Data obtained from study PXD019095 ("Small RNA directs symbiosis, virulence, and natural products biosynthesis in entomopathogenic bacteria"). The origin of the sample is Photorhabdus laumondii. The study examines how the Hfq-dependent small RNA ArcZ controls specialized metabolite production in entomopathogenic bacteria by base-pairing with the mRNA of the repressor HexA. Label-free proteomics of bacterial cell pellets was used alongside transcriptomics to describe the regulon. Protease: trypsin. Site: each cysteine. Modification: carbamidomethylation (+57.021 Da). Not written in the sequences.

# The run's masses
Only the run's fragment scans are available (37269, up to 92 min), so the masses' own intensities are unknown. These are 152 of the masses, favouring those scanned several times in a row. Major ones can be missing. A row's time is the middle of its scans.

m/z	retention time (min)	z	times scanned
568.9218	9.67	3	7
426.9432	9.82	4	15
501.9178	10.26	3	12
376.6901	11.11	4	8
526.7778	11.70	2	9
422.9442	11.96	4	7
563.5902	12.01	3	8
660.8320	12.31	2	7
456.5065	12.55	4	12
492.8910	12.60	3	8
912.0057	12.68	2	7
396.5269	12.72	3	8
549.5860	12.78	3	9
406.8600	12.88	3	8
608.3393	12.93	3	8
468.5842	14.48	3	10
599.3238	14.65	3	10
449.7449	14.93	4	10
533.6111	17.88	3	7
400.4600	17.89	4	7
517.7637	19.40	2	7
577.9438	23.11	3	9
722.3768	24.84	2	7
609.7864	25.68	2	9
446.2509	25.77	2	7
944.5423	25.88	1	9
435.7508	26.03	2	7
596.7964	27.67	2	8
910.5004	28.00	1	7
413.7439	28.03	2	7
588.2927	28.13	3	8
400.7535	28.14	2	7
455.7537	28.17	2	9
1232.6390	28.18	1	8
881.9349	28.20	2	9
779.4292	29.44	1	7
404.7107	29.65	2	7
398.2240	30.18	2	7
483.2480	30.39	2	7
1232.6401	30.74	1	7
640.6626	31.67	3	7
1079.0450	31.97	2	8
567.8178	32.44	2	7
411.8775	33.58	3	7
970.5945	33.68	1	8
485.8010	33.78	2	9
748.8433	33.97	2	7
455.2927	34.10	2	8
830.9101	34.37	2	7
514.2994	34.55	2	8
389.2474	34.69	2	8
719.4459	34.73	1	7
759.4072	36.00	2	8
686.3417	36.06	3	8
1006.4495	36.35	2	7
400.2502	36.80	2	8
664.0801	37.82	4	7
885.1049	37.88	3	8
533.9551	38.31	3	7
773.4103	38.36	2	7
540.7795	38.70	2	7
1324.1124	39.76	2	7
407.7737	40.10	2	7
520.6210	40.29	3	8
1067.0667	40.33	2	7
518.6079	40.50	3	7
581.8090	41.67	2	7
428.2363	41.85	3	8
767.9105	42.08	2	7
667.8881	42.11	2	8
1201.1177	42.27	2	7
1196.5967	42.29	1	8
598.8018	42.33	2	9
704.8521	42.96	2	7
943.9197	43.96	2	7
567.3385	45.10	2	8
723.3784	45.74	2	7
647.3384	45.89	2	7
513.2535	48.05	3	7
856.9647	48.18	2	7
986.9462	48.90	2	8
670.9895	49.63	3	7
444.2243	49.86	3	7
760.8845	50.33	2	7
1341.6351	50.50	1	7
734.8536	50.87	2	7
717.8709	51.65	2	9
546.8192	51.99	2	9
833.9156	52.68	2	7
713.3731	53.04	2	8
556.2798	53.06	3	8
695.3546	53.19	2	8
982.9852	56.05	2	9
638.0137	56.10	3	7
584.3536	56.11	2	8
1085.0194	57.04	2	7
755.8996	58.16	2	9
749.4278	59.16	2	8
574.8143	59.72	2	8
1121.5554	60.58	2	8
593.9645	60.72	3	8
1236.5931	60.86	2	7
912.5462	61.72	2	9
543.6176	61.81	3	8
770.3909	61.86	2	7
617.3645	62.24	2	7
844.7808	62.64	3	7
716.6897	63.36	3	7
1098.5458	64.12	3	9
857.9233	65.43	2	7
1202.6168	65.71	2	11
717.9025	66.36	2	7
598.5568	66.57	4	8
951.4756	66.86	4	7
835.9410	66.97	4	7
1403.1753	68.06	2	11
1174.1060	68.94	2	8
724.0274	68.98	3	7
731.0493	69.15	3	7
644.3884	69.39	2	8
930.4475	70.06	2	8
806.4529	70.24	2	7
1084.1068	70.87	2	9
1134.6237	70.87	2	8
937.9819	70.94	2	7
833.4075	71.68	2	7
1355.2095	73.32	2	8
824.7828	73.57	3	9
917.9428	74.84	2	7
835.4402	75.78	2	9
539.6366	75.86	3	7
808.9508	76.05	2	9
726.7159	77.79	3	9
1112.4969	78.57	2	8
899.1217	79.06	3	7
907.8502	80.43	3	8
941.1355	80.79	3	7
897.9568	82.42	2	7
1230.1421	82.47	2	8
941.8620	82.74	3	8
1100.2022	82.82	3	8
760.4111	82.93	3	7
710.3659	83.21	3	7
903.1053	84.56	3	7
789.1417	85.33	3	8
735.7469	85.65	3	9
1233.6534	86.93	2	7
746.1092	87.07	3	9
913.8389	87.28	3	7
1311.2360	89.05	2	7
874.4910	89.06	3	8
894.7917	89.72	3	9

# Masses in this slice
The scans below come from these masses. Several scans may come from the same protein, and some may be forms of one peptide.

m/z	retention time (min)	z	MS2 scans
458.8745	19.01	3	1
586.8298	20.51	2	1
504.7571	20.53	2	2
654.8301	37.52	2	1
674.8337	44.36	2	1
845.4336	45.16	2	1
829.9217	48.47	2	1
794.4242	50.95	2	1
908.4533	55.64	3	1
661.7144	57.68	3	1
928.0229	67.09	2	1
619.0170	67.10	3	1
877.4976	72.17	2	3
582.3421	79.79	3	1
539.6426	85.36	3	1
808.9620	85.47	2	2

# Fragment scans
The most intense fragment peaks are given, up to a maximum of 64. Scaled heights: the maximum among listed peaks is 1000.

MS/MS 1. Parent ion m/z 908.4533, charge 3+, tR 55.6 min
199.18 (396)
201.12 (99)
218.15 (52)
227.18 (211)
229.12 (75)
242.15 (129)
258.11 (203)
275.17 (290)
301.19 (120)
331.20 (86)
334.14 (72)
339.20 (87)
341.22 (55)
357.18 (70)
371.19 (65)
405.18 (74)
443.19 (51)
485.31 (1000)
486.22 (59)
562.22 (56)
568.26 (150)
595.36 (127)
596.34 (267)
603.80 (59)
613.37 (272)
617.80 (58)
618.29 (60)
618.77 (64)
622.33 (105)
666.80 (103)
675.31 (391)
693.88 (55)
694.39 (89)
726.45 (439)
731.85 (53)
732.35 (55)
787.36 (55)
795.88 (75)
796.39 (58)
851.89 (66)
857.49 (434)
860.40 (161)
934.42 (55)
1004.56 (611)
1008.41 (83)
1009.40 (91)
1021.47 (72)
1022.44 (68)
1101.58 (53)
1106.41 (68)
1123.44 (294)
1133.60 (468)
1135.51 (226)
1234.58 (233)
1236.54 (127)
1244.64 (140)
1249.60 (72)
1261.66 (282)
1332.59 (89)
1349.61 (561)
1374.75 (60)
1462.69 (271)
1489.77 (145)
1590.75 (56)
Fragment assignments: -
Candidate sequences: no reliable match

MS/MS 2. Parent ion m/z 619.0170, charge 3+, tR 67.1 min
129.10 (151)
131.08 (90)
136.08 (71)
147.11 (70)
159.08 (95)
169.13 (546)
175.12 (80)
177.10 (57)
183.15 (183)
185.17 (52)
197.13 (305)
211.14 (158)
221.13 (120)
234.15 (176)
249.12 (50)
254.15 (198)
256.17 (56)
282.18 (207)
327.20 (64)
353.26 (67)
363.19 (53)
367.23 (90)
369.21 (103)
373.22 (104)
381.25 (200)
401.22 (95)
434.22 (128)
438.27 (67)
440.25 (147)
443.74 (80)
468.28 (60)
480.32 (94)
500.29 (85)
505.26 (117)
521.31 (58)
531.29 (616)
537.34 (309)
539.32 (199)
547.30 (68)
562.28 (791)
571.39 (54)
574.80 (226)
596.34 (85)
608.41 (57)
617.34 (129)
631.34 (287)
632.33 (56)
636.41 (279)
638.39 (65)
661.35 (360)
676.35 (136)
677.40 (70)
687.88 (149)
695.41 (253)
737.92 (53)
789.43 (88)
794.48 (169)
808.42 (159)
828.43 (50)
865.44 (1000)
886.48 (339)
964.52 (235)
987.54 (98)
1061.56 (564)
Fragment assignments: 129.10 is y1-H2O, 131.08 is a2, 147.11 is y1, 159.08 is b2, 169.13 is VP-CO internal, 183.15 is PL-CO internal, 197.13 is VP internal, 211.14 is PL internal, 234.15 is y2, 254.15 is GVP internal, 256.17 is VVG internal, 282.18 is PLA internal, 327.20 is AVVG internal, 363.19 is y3, 369.21 is b4, 381.25 is PLAV internal, 401.22 is PVGF internal, 434.22 is y4, 440.25 is b5, 480.32 is PLAVV internal, 500.29 is PVGFV internal, 505.26 is y5, 521.31 is b6-H2O, 531.29 is y11²⁺, 537.34 is PLAVVG internal, 539.32 is b6, 562.28 is y6, 638.39 is b7, 661.35 is y7, 677.40 is b8-H2O, 695.41 is b8, 794.48 is b9, 808.42 is y8, 865.44 is y9, 964.52 is y10, 1061.56 is y11
Candidate sequences:
1) ASPLAVVGVPVGFVGAAESK	99%
From: Cobalt-precorrin-8 methylmutase (GPY51_10580, A0A6L9JS48)

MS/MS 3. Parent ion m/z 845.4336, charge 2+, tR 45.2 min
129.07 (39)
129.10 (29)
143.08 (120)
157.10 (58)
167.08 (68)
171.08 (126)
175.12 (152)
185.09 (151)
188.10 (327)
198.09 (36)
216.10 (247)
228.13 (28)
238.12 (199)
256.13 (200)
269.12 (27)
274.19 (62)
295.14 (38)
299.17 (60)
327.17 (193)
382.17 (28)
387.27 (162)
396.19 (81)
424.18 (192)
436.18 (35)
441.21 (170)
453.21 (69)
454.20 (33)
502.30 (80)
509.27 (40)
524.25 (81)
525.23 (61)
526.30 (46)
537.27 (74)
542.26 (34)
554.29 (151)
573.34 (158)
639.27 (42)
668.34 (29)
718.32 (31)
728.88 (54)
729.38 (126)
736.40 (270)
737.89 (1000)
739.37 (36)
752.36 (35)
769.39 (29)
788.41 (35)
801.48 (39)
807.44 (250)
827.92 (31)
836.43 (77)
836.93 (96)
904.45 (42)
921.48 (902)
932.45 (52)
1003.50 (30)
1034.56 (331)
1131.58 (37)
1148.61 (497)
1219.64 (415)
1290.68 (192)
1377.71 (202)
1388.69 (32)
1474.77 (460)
Fragment assignments: 143.08 is AA internal, 157.10 is PS-CO internal, 167.08 is PS-H2O internal, 175.12 is y1, 185.09 is PS internal, 188.10 is a2, 198.09 is b2-H2O, 216.10 is b2, 228.13 is NI internal, 238.12 is PSA-H2O internal, 256.13 is PSA internal, 274.19 is y2, 295.14 is b3-H2O, 299.17 is ANI internal, 327.17 is PSAA internal, 382.17 is b4-H2O, 387.27 is y3, 441.21 is PSAAN internal, 453.21 is b5-H2O, 454.20 is b5-NH3, 502.30 is y4, 509.27 is y9-NH3²⁺, 524.25 is b6-H2O, 525.23 is b6-NH3, 542.26 is b6, 554.29 is PSAANI internal, 573.34 is y5, 639.27 is b7-NH3, 728.88 is y14-H2O²⁺, 729.38 is y14-NH3²⁺, 736.40 is y6, 737.89 is y14²⁺, 752.36 is b8-NH3, 769.39 is b8, 788.41 is y15²⁺, 807.44 is y7, 836.43 is precursor-H2O²⁺, 836.93 is precursor-NH3²⁺, 904.45 is y8-NH3, 921.48 is y8, 1034.56 is y9, 1131.58 is y10-NH3, 1148.61 is y10, 1219.64 is y11, 1290.68 is y12, 1377.71 is y13, 1474.77 is y14
Candidate sequences:
1) NTPSAANINAYADIVR	99%
From: Replicative DNA helicase (dnaB, A0A6L9JQD8)

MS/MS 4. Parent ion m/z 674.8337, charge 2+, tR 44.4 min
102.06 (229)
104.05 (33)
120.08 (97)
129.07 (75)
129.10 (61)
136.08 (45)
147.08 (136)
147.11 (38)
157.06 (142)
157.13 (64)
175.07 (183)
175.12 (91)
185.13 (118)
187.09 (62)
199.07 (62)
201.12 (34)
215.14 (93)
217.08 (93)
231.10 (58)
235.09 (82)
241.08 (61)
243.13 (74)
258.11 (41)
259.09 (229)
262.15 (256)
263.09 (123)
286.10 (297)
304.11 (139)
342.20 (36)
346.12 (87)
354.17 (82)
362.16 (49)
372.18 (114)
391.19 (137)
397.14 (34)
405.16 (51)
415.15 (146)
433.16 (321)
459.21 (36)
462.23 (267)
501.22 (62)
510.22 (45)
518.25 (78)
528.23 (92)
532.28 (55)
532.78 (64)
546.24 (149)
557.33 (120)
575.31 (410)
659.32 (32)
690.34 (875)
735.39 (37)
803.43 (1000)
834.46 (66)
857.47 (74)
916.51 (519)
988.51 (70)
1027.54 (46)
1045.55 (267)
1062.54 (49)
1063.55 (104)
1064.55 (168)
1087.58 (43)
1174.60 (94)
Fragment assignments: 102.06 is immonium E, 147.08 is a2, 157.06 is b2-H2O, 157.13 is LA-CO internal, 175.07 is b2, 175.12 is y1, 185.13 is LA internal, 199.07 is SE-H2O internal, 215.14 is EL-CO internal, 217.08 is SE internal, 231.10 is EE-CO internal, 241.08 is EE-H2O internal, 243.13 is EL internal, 259.09 is EE internal, 262.15 is y2, 286.10 is b3-H2O, 304.11 is b3, 342.20 is LLD internal, 346.12 is SEE internal, 354.17 is EEL-H2O internal, 372.18 is EEL internal, 391.19 is y3, 405.16 is a4, 415.15 is b4-H2O, 433.16 is b4, 459.21 is SEEL internal, 462.23 is y4, 518.25 is a5, 528.23 is b5-H2O, 546.24 is b5, 575.31 is y5, 659.32 is b6, 690.34 is y6, 803.43 is y7, 916.51 is y8, 1027.54 is y9-H2O, 1045.55 is y9, 1174.60 is y10
Candidate sequences:
1) SSEELLDLAESR	99%
From: Replicative DNA helicase (dnaB, A0A6L9JQD8)

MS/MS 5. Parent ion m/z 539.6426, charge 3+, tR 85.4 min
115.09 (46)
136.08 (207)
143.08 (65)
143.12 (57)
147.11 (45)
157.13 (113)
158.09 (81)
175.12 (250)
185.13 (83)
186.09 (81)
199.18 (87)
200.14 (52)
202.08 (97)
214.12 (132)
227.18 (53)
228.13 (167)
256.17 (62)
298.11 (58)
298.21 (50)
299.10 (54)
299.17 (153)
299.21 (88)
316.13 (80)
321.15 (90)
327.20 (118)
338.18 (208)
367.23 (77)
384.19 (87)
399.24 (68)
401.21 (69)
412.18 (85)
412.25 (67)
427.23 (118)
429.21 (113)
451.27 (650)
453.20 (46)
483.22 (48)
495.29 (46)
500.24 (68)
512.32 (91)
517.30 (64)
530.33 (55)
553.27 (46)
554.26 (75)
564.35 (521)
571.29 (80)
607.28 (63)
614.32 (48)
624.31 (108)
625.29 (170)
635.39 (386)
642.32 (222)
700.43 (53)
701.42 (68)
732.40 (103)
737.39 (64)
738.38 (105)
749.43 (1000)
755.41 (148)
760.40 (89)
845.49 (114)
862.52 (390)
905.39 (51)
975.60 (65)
Fragment assignments: 115.09 is AA-CO internal, 136.08 is immonium Y, 143.08 is AA internal, 157.13 is IA-CO internal, 158.09 is y1-NH3, 175.12 is y1, 185.13 is IA internal, 186.09 is NA internal, 199.18 is II-CO internal, 200.14 is NI-CO internal, 202.08 is b3, 214.12 is AAA internal, 227.18 is II internal, 228.13 is NI internal, 256.17 is IAA internal, 298.11 is b4-H2O, 298.21 is AII internal, 299.10 is b4-NH3, 299.17 is NIA internal, 316.13 is b4, 321.15 is y2-NH3, 327.20 is IAAA internal, 338.18 is y2, 401.21 is a5, 412.18 is b5-NH3, 412.25 is AIIN internal, 429.21 is b5, 451.27 is y3, 483.22 is b6-NH3, 500.24 is b6, 553.27 is b7-H2O, 554.26 is b7-NH3, 564.35 is y4, 571.29 is b7, 614.32 is a8, 624.31 is b8-H2O, 625.29 is b8-NH3, 635.39 is y5, 642.32 is b8, 732.40 is y6-NH3, 737.39 is b9-H2O, 738.38 is b9-NH3, 749.43 is y6, 755.41 is b9, 845.49 is y7-NH3, 862.52 is y7, 975.60 is y8
Candidate sequences:
1) GGSNIAAAIINAILYR	99%
From: Cobalt-precorrin-8 methylmutase (GPY51_10580, A0A6L9JS48)

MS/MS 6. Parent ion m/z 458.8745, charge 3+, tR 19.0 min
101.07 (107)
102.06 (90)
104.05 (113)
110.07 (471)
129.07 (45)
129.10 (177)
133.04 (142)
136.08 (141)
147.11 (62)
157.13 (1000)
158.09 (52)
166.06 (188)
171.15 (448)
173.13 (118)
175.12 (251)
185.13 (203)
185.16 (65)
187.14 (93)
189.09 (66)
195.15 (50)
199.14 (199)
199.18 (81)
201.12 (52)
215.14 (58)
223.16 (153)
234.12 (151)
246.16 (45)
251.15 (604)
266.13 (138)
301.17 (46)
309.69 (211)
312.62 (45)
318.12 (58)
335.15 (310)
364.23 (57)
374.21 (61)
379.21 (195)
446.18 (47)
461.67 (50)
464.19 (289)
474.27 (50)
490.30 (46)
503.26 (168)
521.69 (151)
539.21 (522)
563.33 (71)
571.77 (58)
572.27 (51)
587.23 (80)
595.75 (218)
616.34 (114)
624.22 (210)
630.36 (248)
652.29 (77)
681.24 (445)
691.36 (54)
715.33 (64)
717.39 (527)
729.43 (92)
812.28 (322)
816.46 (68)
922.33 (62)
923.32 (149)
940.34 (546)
Fragment assignments: 101.07 is immonium Q, 102.06 is immonium E, 104.05 is immonium M, 110.07 is immonium H, 133.04 is immonium C(cam), 157.13 is a2, 158.09 is y1-NH3, 175.12 is y1, 185.13 is b2, 223.16 is LH-CO internal, 251.15 is LH internal, 266.13 is HQ internal, 312.62 is y4²⁺, 318.12 is y2-NH3, 335.15 is y2, 364.23 is LLH internal, 379.21 is LHQ internal, 446.18 is y3-H2O, 461.67 is y7-H2O²⁺, 464.19 is y3, 539.21 is y8²⁺, 563.33 is b5, 587.23 is y9-NH3²⁺, 595.75 is y9²⁺, 624.22 is y4, 652.29 is y10²⁺, 681.24 is y5, 812.28 is y6, 922.33 is y7-H2O, 923.32 is y7-NH3, 940.34 is y7
Candidate sequences:
1) ALLHQMGCECR	99%
From: Cobalt-precorrin-8 methylmutase (GPY51_10580, A0A6L9JS48)

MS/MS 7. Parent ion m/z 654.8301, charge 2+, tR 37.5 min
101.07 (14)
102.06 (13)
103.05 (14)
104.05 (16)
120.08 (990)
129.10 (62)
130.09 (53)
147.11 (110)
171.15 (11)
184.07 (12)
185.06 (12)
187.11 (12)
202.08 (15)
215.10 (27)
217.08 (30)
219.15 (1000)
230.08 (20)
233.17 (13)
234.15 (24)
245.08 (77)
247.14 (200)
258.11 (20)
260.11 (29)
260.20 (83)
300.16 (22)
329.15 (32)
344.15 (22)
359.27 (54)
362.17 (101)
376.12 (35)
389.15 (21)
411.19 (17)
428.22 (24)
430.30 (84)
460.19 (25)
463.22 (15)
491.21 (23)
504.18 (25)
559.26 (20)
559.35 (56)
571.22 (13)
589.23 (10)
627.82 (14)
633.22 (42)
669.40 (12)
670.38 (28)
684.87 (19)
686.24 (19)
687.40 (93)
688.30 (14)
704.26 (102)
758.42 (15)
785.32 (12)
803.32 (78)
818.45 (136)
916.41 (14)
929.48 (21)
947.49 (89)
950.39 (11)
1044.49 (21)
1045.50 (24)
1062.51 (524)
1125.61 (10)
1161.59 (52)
Fragment assignments: 101.07 is immonium Q, 102.06 is immonium E, 104.05 is immonium M, 120.08 is immonium F, 129.10 is y1-H2O, 130.09 is y1-NH3, 147.11 is y1, 187.11 is VD-CO internal, 215.10 is VD internal, 217.08 is DE-CO internal, 219.15 is a2, 245.08 is DE internal, 247.14 is b2, 258.11 is QE internal, 260.11 is MQ internal, 260.20 is y2, 300.16 is EAV internal, 329.15 is QEA internal, 344.15 is VDE internal, 359.27 is y3, 362.17 is b3, 376.12 is DEM internal, 389.15 is EMQ internal, 428.22 is QEAV internal, 430.30 is y4, 460.19 is MQEA internal, 463.22 is a4, 491.21 is b4, 504.18 is DEMQ internal, 559.35 is y5, 669.40 is y6-H2O, 670.38 is y6-NH3, 687.40 is y6, 818.45 is y7, 929.48 is y8-H2O, 947.49 is y8, 950.39 is b8, 1045.50 is y9-NH3, 1062.51 is y9, 1161.59 is y10
Candidate sequences:
1) FVDEMQEAVIK	99%
From: Cobalt-precorrin-8 methylmutase (GPY51_10580, A0A6L9JS48)

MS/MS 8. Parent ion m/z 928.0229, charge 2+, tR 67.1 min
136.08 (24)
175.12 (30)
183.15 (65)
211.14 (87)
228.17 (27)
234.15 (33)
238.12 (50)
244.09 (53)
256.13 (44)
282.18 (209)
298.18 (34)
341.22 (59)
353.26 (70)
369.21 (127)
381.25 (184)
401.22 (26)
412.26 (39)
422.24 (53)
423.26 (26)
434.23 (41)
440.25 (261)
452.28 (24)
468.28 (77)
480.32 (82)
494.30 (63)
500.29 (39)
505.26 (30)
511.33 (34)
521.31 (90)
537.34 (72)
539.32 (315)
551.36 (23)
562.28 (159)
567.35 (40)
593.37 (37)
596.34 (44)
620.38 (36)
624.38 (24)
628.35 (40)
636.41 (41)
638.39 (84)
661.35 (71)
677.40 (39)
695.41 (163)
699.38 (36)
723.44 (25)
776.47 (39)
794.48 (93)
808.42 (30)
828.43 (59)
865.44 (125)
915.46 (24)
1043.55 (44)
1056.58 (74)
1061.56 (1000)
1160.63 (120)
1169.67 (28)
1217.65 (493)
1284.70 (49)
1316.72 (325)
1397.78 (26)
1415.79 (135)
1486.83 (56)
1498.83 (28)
Same neutral mass as scan 2, in a different charge state and at about the same time. Recurring here: scan 2's y2, y4, y5, y6, y7, y8, y9 and y11.
Fragment assignments: 183.15 is PL-CO internal, 211.14 is PL internal, 234.15 is y2, 238.12 is b3-H2O, 256.13 is b3, 282.18 is PLA internal, 298.18 is SPL internal, 341.22 is a4, 369.21 is b4, 381.25 is PLAV internal, 401.22 is PVGF internal, 412.26 is a5, 422.24 is b5-H2O, 434.23 is y4, 440.25 is b5, 480.32 is PLAVV internal, 500.29 is PVGFV internal, 505.26 is y5, 511.33 is a6, 521.31 is b6-H2O, 537.34 is PLAVVG internal, 539.32 is b6, 562.28 is y6, 620.38 is b7-H2O, 638.39 is b7, 661.35 is y7, 677.40 is b8-H2O, 695.41 is b8, 776.47 is b9-H2O, 794.48 is b9, 808.42 is y8, 865.44 is y9, 1043.55 is y11-H2O, 1061.56 is y11, 1160.63 is y12, 1217.65 is y13, 1316.72 is y14, 1397.78 is y15-H2O, 1415.79 is y15, 1486.83 is y16
Candidate sequences:
1) ASPLAVVGVPVGFVGAAESK	99%
From: Cobalt-precorrin-8 methylmutase (GPY51_10580, A0A6L9JS48)

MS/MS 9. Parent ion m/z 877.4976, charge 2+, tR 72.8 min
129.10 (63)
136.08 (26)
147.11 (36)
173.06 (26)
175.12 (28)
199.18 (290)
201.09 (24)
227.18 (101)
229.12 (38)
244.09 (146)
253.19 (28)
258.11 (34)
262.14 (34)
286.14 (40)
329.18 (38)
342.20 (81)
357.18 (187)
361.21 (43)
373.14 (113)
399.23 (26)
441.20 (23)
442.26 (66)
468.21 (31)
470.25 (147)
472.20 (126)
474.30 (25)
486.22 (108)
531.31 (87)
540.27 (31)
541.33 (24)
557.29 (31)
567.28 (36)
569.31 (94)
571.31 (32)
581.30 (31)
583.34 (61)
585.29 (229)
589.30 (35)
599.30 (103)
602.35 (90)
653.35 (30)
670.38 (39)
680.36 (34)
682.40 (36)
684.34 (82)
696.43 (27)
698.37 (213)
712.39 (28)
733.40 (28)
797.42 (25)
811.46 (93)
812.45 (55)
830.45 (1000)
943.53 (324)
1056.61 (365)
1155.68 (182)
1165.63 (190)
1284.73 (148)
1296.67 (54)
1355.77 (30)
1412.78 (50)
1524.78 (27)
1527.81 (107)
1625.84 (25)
Fragment assignments: 129.10 is y1-H2O, 147.11 is y1, 173.06 is N(deam)G internal, 199.18 is a2, 201.09 is AE internal, 227.18 is b2, 229.12 is IN(deam) internal, 244.09 is N(deam)GA internal, 258.11 is GAE internal, 262.14 is y2, 286.14 is IN(deam)G internal, 342.20 is b3, 357.18 is IN(deam)GA internal, 361.21 is y3, 373.14 is N(deam)GAE internal, 399.23 is b4, 474.30 is y4, 531.31 is y5, 569.31 is PMAGLV internal, 571.31 is a6, 581.30 is b6-H2O, 599.30 is b6, 602.35 is y6, 670.38 is a7, 680.36 is b7-H2O, 698.37 is b7, 811.46 is b8, 812.45 is b8 iso1, 830.45 is y8, 943.53 is y9, 1056.61 is y10, 1155.68 is y11, 1284.73 is y12, 1355.77 is y13, 1412.78 is y14, 1527.81 is y15
Candidate sequences:
1) LIN(deam)GAEVLIPMAGLVDK	90%
From: Valine--tRNA ligase (valS, Q7MZ25)

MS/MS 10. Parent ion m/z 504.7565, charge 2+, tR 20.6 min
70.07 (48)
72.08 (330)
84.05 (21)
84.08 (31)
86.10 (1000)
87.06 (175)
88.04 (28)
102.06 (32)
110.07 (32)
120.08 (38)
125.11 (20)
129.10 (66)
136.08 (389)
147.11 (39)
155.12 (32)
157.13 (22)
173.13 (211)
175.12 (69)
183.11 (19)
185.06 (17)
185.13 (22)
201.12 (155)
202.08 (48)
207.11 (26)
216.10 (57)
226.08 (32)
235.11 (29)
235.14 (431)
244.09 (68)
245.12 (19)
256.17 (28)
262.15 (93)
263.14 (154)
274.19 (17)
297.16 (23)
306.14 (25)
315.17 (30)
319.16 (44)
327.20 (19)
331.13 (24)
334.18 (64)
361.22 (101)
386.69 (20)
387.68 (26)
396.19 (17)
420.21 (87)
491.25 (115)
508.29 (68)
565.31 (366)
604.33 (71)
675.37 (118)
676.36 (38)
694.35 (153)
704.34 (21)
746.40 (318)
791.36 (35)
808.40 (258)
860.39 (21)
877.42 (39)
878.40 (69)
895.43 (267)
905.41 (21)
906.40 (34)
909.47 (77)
Fragment assignments: 72.08 is immonium V, 84.05 is immonium E-H2O, 86.10 is immonium L/I, 87.06 is immonium N, 102.06 is immonium E, 120.08 is immonium F, 173.13 is a2, 175.12 is y1, 183.11 is b2-H2O, 201.12 is b2, 202.08 is SN internal, 216.10 is NE-CO internal, 226.08 is NE-H2O internal, 244.09 is NE internal, 245.12 is y2-NH3, 262.15 is y2, 297.16 is b3-H2O, 315.17 is b3, 331.13 is SNE internal, 361.22 is y3, 396.19 is y7-NH3²⁺, 508.29 is y4, 565.31 is y5, 694.35 is y6, 791.36 is y7-NH3, 808.40 is y7, 877.42 is y8-H2O, 878.40 is y8-NH3, 895.43 is y8
Candidate sequences:
1) LSNEGFVSR	90%
From: Valine--tRNA ligase (valS, Q7MZ25)
Probably mixed in: VYAAIATGDK, 2+, precursor 504.77. Ions: 147.11 is y1, 263.14 is b2, 319.16 is y3, 334.18 is b3, 420.21 is y4, 491.25 is y5, 604.33 is y6, 675.37 is y7, 746.40 is y8, 909.47 is y9

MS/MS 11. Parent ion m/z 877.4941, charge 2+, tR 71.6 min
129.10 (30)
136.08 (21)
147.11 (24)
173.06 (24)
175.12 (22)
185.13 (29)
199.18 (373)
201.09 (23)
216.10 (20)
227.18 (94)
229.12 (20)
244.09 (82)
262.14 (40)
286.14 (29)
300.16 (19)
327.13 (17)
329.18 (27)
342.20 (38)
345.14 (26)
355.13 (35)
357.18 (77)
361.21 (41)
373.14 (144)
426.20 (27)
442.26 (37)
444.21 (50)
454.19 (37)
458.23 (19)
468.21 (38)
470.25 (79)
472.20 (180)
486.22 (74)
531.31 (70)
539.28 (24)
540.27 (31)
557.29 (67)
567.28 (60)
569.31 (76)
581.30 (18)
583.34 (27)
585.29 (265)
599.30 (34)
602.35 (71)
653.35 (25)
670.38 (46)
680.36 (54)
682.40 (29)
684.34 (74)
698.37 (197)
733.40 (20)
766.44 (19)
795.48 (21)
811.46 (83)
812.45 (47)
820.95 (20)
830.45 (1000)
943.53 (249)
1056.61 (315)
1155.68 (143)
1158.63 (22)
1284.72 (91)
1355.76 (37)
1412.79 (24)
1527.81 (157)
Same precursor as scan 9. The peaks in common include that scan's y8, y9, y10, y11, y12, y13, y14 and y15.
Fragment assignments: 129.10 is y1-H2O, 147.11 is y1, 173.06 is N(deam)G internal, 199.18 is a2, 201.09 is AE internal, 227.18 is b2, 229.12 is IN(deam) internal, 244.09 is N(deam)GA internal, 262.14 is y2, 286.14 is IN(deam)G internal, 300.16 is AEV internal, 342.20 is b3, 357.18 is IN(deam)GA internal, 361.21 is y3, 373.14 is N(deam)GAE internal, 470.25 is PMAGL internal, 531.31 is y5, 569.31 is PMAGLV internal, 581.30 is b6-H2O, 599.30 is b6, 602.35 is y6, 670.38 is a7, 680.36 is b7-H2O, 698.37 is b7, 733.40 is y7, 811.46 is b8, 820.95 is y16²⁺, 830.45 is y8, 943.53 is y9, 1056.61 is y10, 1155.68 is y11, 1284.72 is y12, 1355.76 is y13, 1412.79 is y14, 1527.81 is y15
Candidate sequences:
1) LIN(deam)GAEVLIPMAGLVDK	99%
From: Valine--tRNA ligase (valS, Q7MZ25)

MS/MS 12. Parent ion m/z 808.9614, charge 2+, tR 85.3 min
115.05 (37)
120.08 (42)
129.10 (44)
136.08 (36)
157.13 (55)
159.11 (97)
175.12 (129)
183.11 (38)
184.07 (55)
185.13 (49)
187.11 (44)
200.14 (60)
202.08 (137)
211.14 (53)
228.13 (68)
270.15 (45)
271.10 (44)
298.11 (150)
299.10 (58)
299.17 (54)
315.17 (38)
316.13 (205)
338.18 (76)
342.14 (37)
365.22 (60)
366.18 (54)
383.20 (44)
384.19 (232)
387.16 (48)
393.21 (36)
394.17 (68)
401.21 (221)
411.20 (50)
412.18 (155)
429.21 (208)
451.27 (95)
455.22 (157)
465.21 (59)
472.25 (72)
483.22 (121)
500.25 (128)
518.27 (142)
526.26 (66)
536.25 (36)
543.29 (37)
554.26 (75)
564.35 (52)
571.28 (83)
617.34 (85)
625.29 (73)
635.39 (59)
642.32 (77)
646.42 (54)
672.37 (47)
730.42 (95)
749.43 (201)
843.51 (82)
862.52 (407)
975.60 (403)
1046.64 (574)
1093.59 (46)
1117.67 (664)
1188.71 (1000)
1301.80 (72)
The same neutral mass as scan 5, at another charge and at about the same time. Shared peaks include scan 5's y1, y2, y3, y4, y5, y6, y7 and y8.
Fragment assignments: 115.05 is b2, 136.08 is immonium Y, 157.13 is IA-CO internal, 175.12 is y1, 184.07 is b3-H2O, 185.13 is IA internal, 200.14 is NI-CO internal, 202.08 is b3, 228.13 is NI internal, 298.11 is b4-H2O, 299.10 is b4-NH3, 299.17 is NIA internal, 315.17 is SNI internal, 316.13 is b4, 338.18 is y2, 401.21 is a5, 411.20 is b5-H2O, 412.18 is b5-NH3, 429.21 is b5, 451.27 is y3, 472.25 is a6, 483.22 is b6-NH3, 500.25 is b6, 543.29 is a7, 554.26 is b7-NH3, 564.35 is y4, 571.28 is b7, 625.29 is b8-NH3, 635.39 is y5, 642.32 is b8, 749.43 is y6, 862.52 is y7, 975.60 is y8, 1046.64 is y9, 1117.67 is y10, 1188.71 is y11, 1301.80 is y12
Candidate sequences:
1) GGSNIAAAIINAILYR	99%
From: Cobalt-precorrin-8 methylmutase (GPY51_10580, A0A6L9JS48)

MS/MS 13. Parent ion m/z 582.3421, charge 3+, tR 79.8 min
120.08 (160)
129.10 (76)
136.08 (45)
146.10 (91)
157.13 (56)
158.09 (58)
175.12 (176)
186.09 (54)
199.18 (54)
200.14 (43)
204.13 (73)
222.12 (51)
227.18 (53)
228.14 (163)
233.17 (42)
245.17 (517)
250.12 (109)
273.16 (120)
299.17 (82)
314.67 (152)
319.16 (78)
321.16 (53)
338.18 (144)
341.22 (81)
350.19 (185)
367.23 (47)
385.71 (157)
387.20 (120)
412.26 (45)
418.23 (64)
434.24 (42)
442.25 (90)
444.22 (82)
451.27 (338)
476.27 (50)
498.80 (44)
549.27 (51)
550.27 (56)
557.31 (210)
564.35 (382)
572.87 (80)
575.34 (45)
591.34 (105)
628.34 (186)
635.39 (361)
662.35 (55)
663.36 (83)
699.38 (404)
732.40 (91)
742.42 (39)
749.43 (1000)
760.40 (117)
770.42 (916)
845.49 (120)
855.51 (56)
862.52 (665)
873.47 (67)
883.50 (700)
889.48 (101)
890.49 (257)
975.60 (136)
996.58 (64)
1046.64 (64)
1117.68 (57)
Against scan 12, the neutral mass is about 128.10 Da heavier. The peaks in common include that scan's y3, y4, y5, y6, y7, y8, y9 and y10. Moved by the same mass: scan 12's b4 to 444.22 (b5 here), b5 to 557.31 (b6 here), b6 to 628.34 (b7 here), b7 to 699.38 (b8 here), b8 to 770.42 (b9 here).
Fragment assignments: 136.08 is immonium Y, 158.09 is y1-NH3, 175.12 is y1, 186.09 is NA internal, 199.18 is II-CO internal, 200.14 is NI-CO internal, 227.18 is II internal, 228.14 is NI internal, 299.17 is NIA internal, 314.67 is b7²⁺, 321.16 is y2-NH3, 338.18 is y2, 341.22 is IIN internal, 350.19 is b8²⁺, 385.71 is b9²⁺, 412.26 is AIIN internal, 434.24 is y3-NH3, 442.25 is b10²⁺, 444.22 is b5, 451.27 is y3, 498.80 is b11²⁺, 557.31 is b6, 564.35 is y4, 591.34 is b13²⁺, 628.34 is b7, 635.39 is y5, 699.38 is b8, 732.40 is y6-NH3, 742.42 is a9, 749.43 is y6, 770.42 is b9, 845.49 is y7-NH3, 855.51 is a10, 862.52 is y7, 883.50 is b10, 975.60 is y8, 996.58 is b11, 1046.64 is y9, 1117.68 is y10
Candidate sequences:
1) KGGSNIAAAIINAILYR	99%
From: Cobalt-precorrin-8 methylmutase (GPY51_10580, A0A6L9JS48)

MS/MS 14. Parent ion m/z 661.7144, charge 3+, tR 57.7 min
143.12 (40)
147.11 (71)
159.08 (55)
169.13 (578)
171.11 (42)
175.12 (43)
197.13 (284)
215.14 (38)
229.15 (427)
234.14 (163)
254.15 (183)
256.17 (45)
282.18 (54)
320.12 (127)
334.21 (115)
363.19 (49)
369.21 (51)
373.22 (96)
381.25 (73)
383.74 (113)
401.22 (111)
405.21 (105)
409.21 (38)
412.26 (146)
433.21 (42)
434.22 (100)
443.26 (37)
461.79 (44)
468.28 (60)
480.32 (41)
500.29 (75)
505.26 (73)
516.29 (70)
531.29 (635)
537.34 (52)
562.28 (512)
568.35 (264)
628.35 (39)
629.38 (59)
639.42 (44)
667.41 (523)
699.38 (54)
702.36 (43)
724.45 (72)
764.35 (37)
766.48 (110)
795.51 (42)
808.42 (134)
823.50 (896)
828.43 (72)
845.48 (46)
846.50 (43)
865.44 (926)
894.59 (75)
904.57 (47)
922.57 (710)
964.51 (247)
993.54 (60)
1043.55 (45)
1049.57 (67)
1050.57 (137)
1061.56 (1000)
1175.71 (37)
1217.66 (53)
Against scan 8, this peptide measures about 128.09 Da heavier. Recurring here: that scan's y2, y4, y5, y6, y8, y9, y11 and y13. Moved by the same mass: scan 8's b5 to 568.35 (b6 here), b6 to 667.41 (b7 here), b7 to 766.48 (b8 here), b8 to 823.50 (b9 here), b9 to 922.57 (b10 here).
Fragment assignments: 143.12 is AV-CO internal, 147.11 is y1, 159.08 is AS internal, 169.13 is VP-CO internal, 171.11 is AV internal, 197.13 is VP internal, 234.14 is y2, 254.15 is GVP internal, 256.17 is VVG internal, 282.18 is PLA internal, 334.21 is b7²⁺, 363.19 is y3, 369.21 is ASPL internal, 381.25 is PLAV internal, 383.74 is b8²⁺, 401.22 is PVGF internal, 412.26 is b9²⁺, 434.22 is y4, 461.79 is b10²⁺, 480.32 is PLAVV internal, 500.29 is PVGFV internal, 505.26 is y5, 531.29 is y11²⁺, 537.34 is PLAVVG internal, 562.28 is y6, 568.35 is b6, 639.42 is a7, 667.41 is b7, 766.48 is b8, 795.51 is a9, 808.42 is y8, 823.50 is b9, 865.44 is y9, 894.59 is a10, 904.57 is b10-H2O, 922.57 is b10, 964.51 is y10, 1043.55 is y11-H2O, 1061.56 is y11, 1175.71 is b13, 1217.66 is y13
Candidate sequences:
1) KASPLAVVGVPVGFVGAAESK	99%
From: Cobalt-precorrin-8 methylmutase (GPY51_10580, A0A6L9JS48)

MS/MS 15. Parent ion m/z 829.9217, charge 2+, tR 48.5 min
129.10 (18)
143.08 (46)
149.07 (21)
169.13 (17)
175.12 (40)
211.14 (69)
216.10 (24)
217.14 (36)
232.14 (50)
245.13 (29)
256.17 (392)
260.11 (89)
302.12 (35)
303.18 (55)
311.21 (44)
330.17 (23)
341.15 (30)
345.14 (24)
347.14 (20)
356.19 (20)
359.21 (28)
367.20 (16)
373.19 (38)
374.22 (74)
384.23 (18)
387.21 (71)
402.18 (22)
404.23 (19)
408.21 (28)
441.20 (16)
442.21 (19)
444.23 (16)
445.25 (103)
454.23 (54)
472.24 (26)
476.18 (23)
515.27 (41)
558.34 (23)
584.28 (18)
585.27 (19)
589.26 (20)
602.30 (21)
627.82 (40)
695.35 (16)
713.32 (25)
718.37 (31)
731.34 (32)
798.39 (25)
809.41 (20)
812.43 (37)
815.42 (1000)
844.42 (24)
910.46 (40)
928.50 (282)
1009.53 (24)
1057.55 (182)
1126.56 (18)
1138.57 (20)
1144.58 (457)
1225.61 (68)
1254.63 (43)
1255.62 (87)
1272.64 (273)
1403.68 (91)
Fragment assignments: 143.08 is b2, 175.12 is y1, 211.14 is LP internal, 216.10 is QS internal, 217.14 is LM-CO internal, 232.14 is y2, 245.13 is LM internal, 256.17 is b3, 260.11 is MQ internal, 303.18 is y3, 330.17 is SEL internal, 345.14 is QSE internal, 347.14 is MQS internal, 359.21 is a4, 373.19 is LMQ internal, 374.22 is y4, 387.21 is b4, 408.21 is y8²⁺, 442.21 is PCIA internal, 444.23 is ALMQ internal, 445.25 is y5, 476.18 is MQSE internal, 515.27 is b5, 558.34 is y6, 584.28 is b6-H2O, 585.27 is b6-NH3, 602.30 is b6, 627.82 is y12-H2O²⁺, 718.37 is y7, 731.34 is b7, 798.39 is y8-NH3, 815.42 is y8, 844.42 is b8, 928.50 is y9, 1057.55 is y10, 1126.56 is y11-H2O, 1144.58 is y11, 1254.63 is y12-H2O, 1255.62 is y12-NH3, 1272.64 is y12, 1403.68 is y13
Candidate sequences:
1) AALMQSELPCIAAAGR	99%
From: Cobalt-precorrin-8 methylmutase (GPY51_10580, A0A6L9JS48)

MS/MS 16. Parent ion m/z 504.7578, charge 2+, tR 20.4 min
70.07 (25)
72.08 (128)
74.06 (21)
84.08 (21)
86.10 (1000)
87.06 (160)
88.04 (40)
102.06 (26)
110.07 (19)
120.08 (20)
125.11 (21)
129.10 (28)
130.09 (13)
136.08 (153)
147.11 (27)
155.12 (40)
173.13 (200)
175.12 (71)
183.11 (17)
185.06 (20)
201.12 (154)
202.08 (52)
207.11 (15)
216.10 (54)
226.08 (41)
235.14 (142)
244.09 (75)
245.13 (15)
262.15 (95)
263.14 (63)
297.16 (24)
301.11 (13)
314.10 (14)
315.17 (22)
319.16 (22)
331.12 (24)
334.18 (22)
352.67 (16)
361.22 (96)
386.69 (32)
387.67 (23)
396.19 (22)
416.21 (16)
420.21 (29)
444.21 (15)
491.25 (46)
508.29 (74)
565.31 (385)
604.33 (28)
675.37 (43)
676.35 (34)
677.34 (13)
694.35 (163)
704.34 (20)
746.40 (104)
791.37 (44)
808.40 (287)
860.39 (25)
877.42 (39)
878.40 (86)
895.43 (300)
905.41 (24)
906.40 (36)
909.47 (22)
The same precursor as scan 10 and at about the same time. The peaks in common include that scan's y1, y2, y3, y4, y5, y6, y7 and y8.
Fragment assignments: 72.08 is immonium V, 86.10 is immonium L/I, 87.06 is immonium N, 102.06 is immonium E, 120.08 is immonium F, 173.13 is a2, 175.12 is y1, 183.11 is b2-H2O, 201.12 is b2, 202.08 is SN internal, 216.10 is NE-CO internal, 226.08 is NE-H2O internal, 244.09 is NE internal, 245.13 is y2-NH3, 262.15 is y2, 297.16 is b3-H2O, 301.11 is NEG internal, 315.17 is b3, 331.12 is SNE internal, 361.22 is y3, 396.19 is y7-NH3²⁺, 416.21 is a4, 444.21 is b4, 508.29 is y4, 565.31 is y5, 676.35 is y6-H2O, 677.34 is y6-H2O iso1, 694.35 is y6, 791.37 is y7-NH3, 808.40 is y7, 877.42 is y8-H2O, 878.40 is y8-NH3, 895.43 is y8
Candidate sequences:
1) LSNEGFVSR	99%
From: Valine--tRNA ligase (valS, Q7MZ25)
Probably mixed in: VYAAIATGDK, 2+, precursor 504.77. Ions: 147.11 is y1, 263.14 is b2, 319.16 is y3, 334.18 is b3, 420.21 is y4, 491.25 is y5, 604.33 is y6, 675.37 is y7, 746.40 is y8, 909.47 is y9

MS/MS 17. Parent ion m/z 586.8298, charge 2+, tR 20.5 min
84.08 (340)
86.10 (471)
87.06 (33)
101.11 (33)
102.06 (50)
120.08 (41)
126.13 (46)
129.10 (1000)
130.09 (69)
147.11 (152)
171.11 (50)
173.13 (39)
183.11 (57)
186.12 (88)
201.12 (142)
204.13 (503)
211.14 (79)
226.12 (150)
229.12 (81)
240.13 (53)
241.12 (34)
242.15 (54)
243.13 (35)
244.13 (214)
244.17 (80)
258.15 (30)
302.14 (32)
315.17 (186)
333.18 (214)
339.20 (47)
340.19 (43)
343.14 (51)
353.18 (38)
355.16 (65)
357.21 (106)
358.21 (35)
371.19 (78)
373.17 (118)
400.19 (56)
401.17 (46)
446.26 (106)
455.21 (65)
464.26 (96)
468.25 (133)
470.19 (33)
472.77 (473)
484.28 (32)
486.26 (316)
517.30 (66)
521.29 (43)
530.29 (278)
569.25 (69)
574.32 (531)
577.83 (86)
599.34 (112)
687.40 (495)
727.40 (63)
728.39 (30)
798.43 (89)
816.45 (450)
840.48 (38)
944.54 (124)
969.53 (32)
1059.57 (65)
Fragment assignments: 84.08 is immonium K-NH3, 86.10 is immonium L/I, 101.11 is immonium K, 102.06 is immonium E, 129.10 is y1-H2O, 130.09 is y1-NH3, 147.11 is y1, 171.11 is IG internal, 186.12 is y2-H2O, 201.12 is a2, 204.13 is y2, 229.12 is b2, 240.13 is KE-H2O internal, 242.15 is IGA internal, 243.13 is EI internal, 244.13 is DK internal, 258.15 is KE internal, 315.17 is y3-H2O, 333.18 is y3, 339.20 is b3-H2O, 340.19 is b3-NH3, 355.16 is DKE-H2O internal, 357.21 is b3, 358.21 is b3 iso1, 371.19 is EIGA internal, 373.17 is DKE internal, 446.26 is y4, 464.26 is y9-NH3²⁺, 468.25 is b4-H2O, 472.77 is y9²⁺, 486.26 is b4, 517.30 is y5, 521.29 is y10-H2O²⁺, 530.29 is y10²⁺, 574.32 is y6, 577.83 is precursor-H2O²⁺, 599.34 is b5, 687.40 is y7, 727.40 is b7, 798.43 is y8-H2O, 816.45 is y8, 840.48 is b8, 944.54 is y9, 969.53 is b9, 1059.57 is y10
Candidate sequences:
1) LDKEIGAIEGK	99%
From: Valine--tRNA ligase (valS, Q7MZ25)

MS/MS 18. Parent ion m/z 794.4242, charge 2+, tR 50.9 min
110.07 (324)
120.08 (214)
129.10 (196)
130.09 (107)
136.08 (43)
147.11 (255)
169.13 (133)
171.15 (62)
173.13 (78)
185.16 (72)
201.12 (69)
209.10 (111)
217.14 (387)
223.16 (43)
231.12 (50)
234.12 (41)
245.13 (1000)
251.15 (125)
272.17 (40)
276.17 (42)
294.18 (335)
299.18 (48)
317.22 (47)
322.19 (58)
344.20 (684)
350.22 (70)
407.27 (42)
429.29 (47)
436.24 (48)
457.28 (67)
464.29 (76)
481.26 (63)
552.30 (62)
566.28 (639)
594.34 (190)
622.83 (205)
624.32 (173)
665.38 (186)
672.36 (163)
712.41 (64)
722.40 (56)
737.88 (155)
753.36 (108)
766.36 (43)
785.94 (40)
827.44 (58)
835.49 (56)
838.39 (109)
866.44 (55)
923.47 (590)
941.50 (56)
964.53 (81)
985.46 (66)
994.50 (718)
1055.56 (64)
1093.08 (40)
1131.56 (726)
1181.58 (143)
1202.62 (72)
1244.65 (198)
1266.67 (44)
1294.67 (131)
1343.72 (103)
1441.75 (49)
Fragment assignments: -
Candidate sequences: unidentified

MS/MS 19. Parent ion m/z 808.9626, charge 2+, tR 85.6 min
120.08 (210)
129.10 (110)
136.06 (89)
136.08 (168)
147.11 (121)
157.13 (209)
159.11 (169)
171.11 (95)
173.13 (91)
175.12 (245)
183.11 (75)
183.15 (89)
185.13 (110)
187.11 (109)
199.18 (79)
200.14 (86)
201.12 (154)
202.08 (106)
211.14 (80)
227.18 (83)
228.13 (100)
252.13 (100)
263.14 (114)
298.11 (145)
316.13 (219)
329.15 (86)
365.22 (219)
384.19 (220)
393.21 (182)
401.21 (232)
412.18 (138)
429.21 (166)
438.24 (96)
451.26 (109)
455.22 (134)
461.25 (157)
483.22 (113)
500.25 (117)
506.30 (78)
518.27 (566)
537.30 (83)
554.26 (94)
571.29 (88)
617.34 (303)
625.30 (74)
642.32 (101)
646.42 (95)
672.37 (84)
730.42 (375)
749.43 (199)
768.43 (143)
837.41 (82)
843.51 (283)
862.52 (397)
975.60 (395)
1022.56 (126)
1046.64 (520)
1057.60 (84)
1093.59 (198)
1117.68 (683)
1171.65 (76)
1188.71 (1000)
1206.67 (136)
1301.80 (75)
The same precursor as scan 12 and at about the same time. Shared peaks include scan 12's y3, y6, y7, y8, y9, y10, y11 and y12.
Fragment assignments: 136.08 is immonium Y, 157.13 is IA-CO internal, 175.12 is y1, 185.13 is IA internal, 199.18 is II-CO internal, 200.14 is NI-CO internal, 202.08 is b3, 227.18 is II internal, 228.13 is NI internal, 298.11 is b4-H2O, 316.13 is b4, 401.21 is a5, 412.18 is b5-NH3, 429.21 is b5, 451.26 is y3, 483.22 is b6-NH3, 500.25 is b6, 554.26 is b7-NH3, 571.29 is b7, 625.30 is b8-NH3, 642.32 is b8, 749.43 is y6, 862.52 is y7, 975.60 is y8, 1046.64 is y9, 1117.68 is y10, 1188.71 is y11, 1301.80 is y12
Candidate sequences:
1) GGSNIAAAIINAILYR	99%
From: Cobalt-precorrin-8 methylmutase (GPY51_10580, A0A6L9JS48)

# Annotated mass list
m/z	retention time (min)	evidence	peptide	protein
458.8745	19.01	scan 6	ALLHQMGCECR	Cobalt-precorrin-8 methylmutase (A0A6L9JS48)
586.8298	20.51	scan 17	LDKEIGAIEGK	valS
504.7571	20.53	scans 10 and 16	LSNEGFVSR	valS
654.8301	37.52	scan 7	FVDEMQEAVIK	Cobalt-precorrin-8 methylmutase (A0A6L9JS48)
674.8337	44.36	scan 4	SSEELLDLAESR	dnaB
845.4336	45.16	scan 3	NTPSAANINAYADIVR	dnaB
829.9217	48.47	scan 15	AALMQSELPCIAAAGR	Cobalt-precorrin-8 methylmutase (A0A6L9JS48)
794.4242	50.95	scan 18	not assigned	-
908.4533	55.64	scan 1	not assigned	-
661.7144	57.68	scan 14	KASPLAVVGVPVGFVGAAESK	Cobalt-precorrin-8 methylmutase (A0A6L9JS48)
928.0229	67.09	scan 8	ASPLAVVGVPVGFVGAAESK	Cobalt-precorrin-8 methylmutase (A0A6L9JS48)
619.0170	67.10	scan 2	ASPLAVVGVPVGFVGAAESK	Cobalt-precorrin-8 methylmutase (A0A6L9JS48)
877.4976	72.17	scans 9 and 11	LIN(deam)GAEVLIPMAGLVDK	valS
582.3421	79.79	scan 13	KGGSNIAAAIINAILYR	Cobalt-precorrin-8 methylmutase (A0A6L9JS48)
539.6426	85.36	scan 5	GGSNIAAAIINAILYR	Cobalt-precorrin-8 methylmutase (A0A6L9JS48)
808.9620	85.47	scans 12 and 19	GGSNIAAAIINAILYR	Cobalt-precorrin-8 methylmutase (A0A6L9JS48)

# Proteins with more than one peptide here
- Scans 2, 5, 6, 7, 8, 12, 13, 14, 15 and 19: 7 peptides of Cobalt-precorrin-8 methylmutase (GPY51_10580, A0A6L9JS48). These scans cover residues 31-41, 90-100 and 152-205 of its 210 residues.
- Scans 3 and 4: 2 peptides of Replicative DNA helicase (dnaB, A0A6L9JQD8). These scans cover residues 110-125 and 151-162 of its 469 residues.
- Scans 9, 10, 11, 16 and 17: 3 peptides of Valine--tRNA ligase (valS, Q7MZ25). These scans cover residues 883-899 and 913-932 of its 965 residues.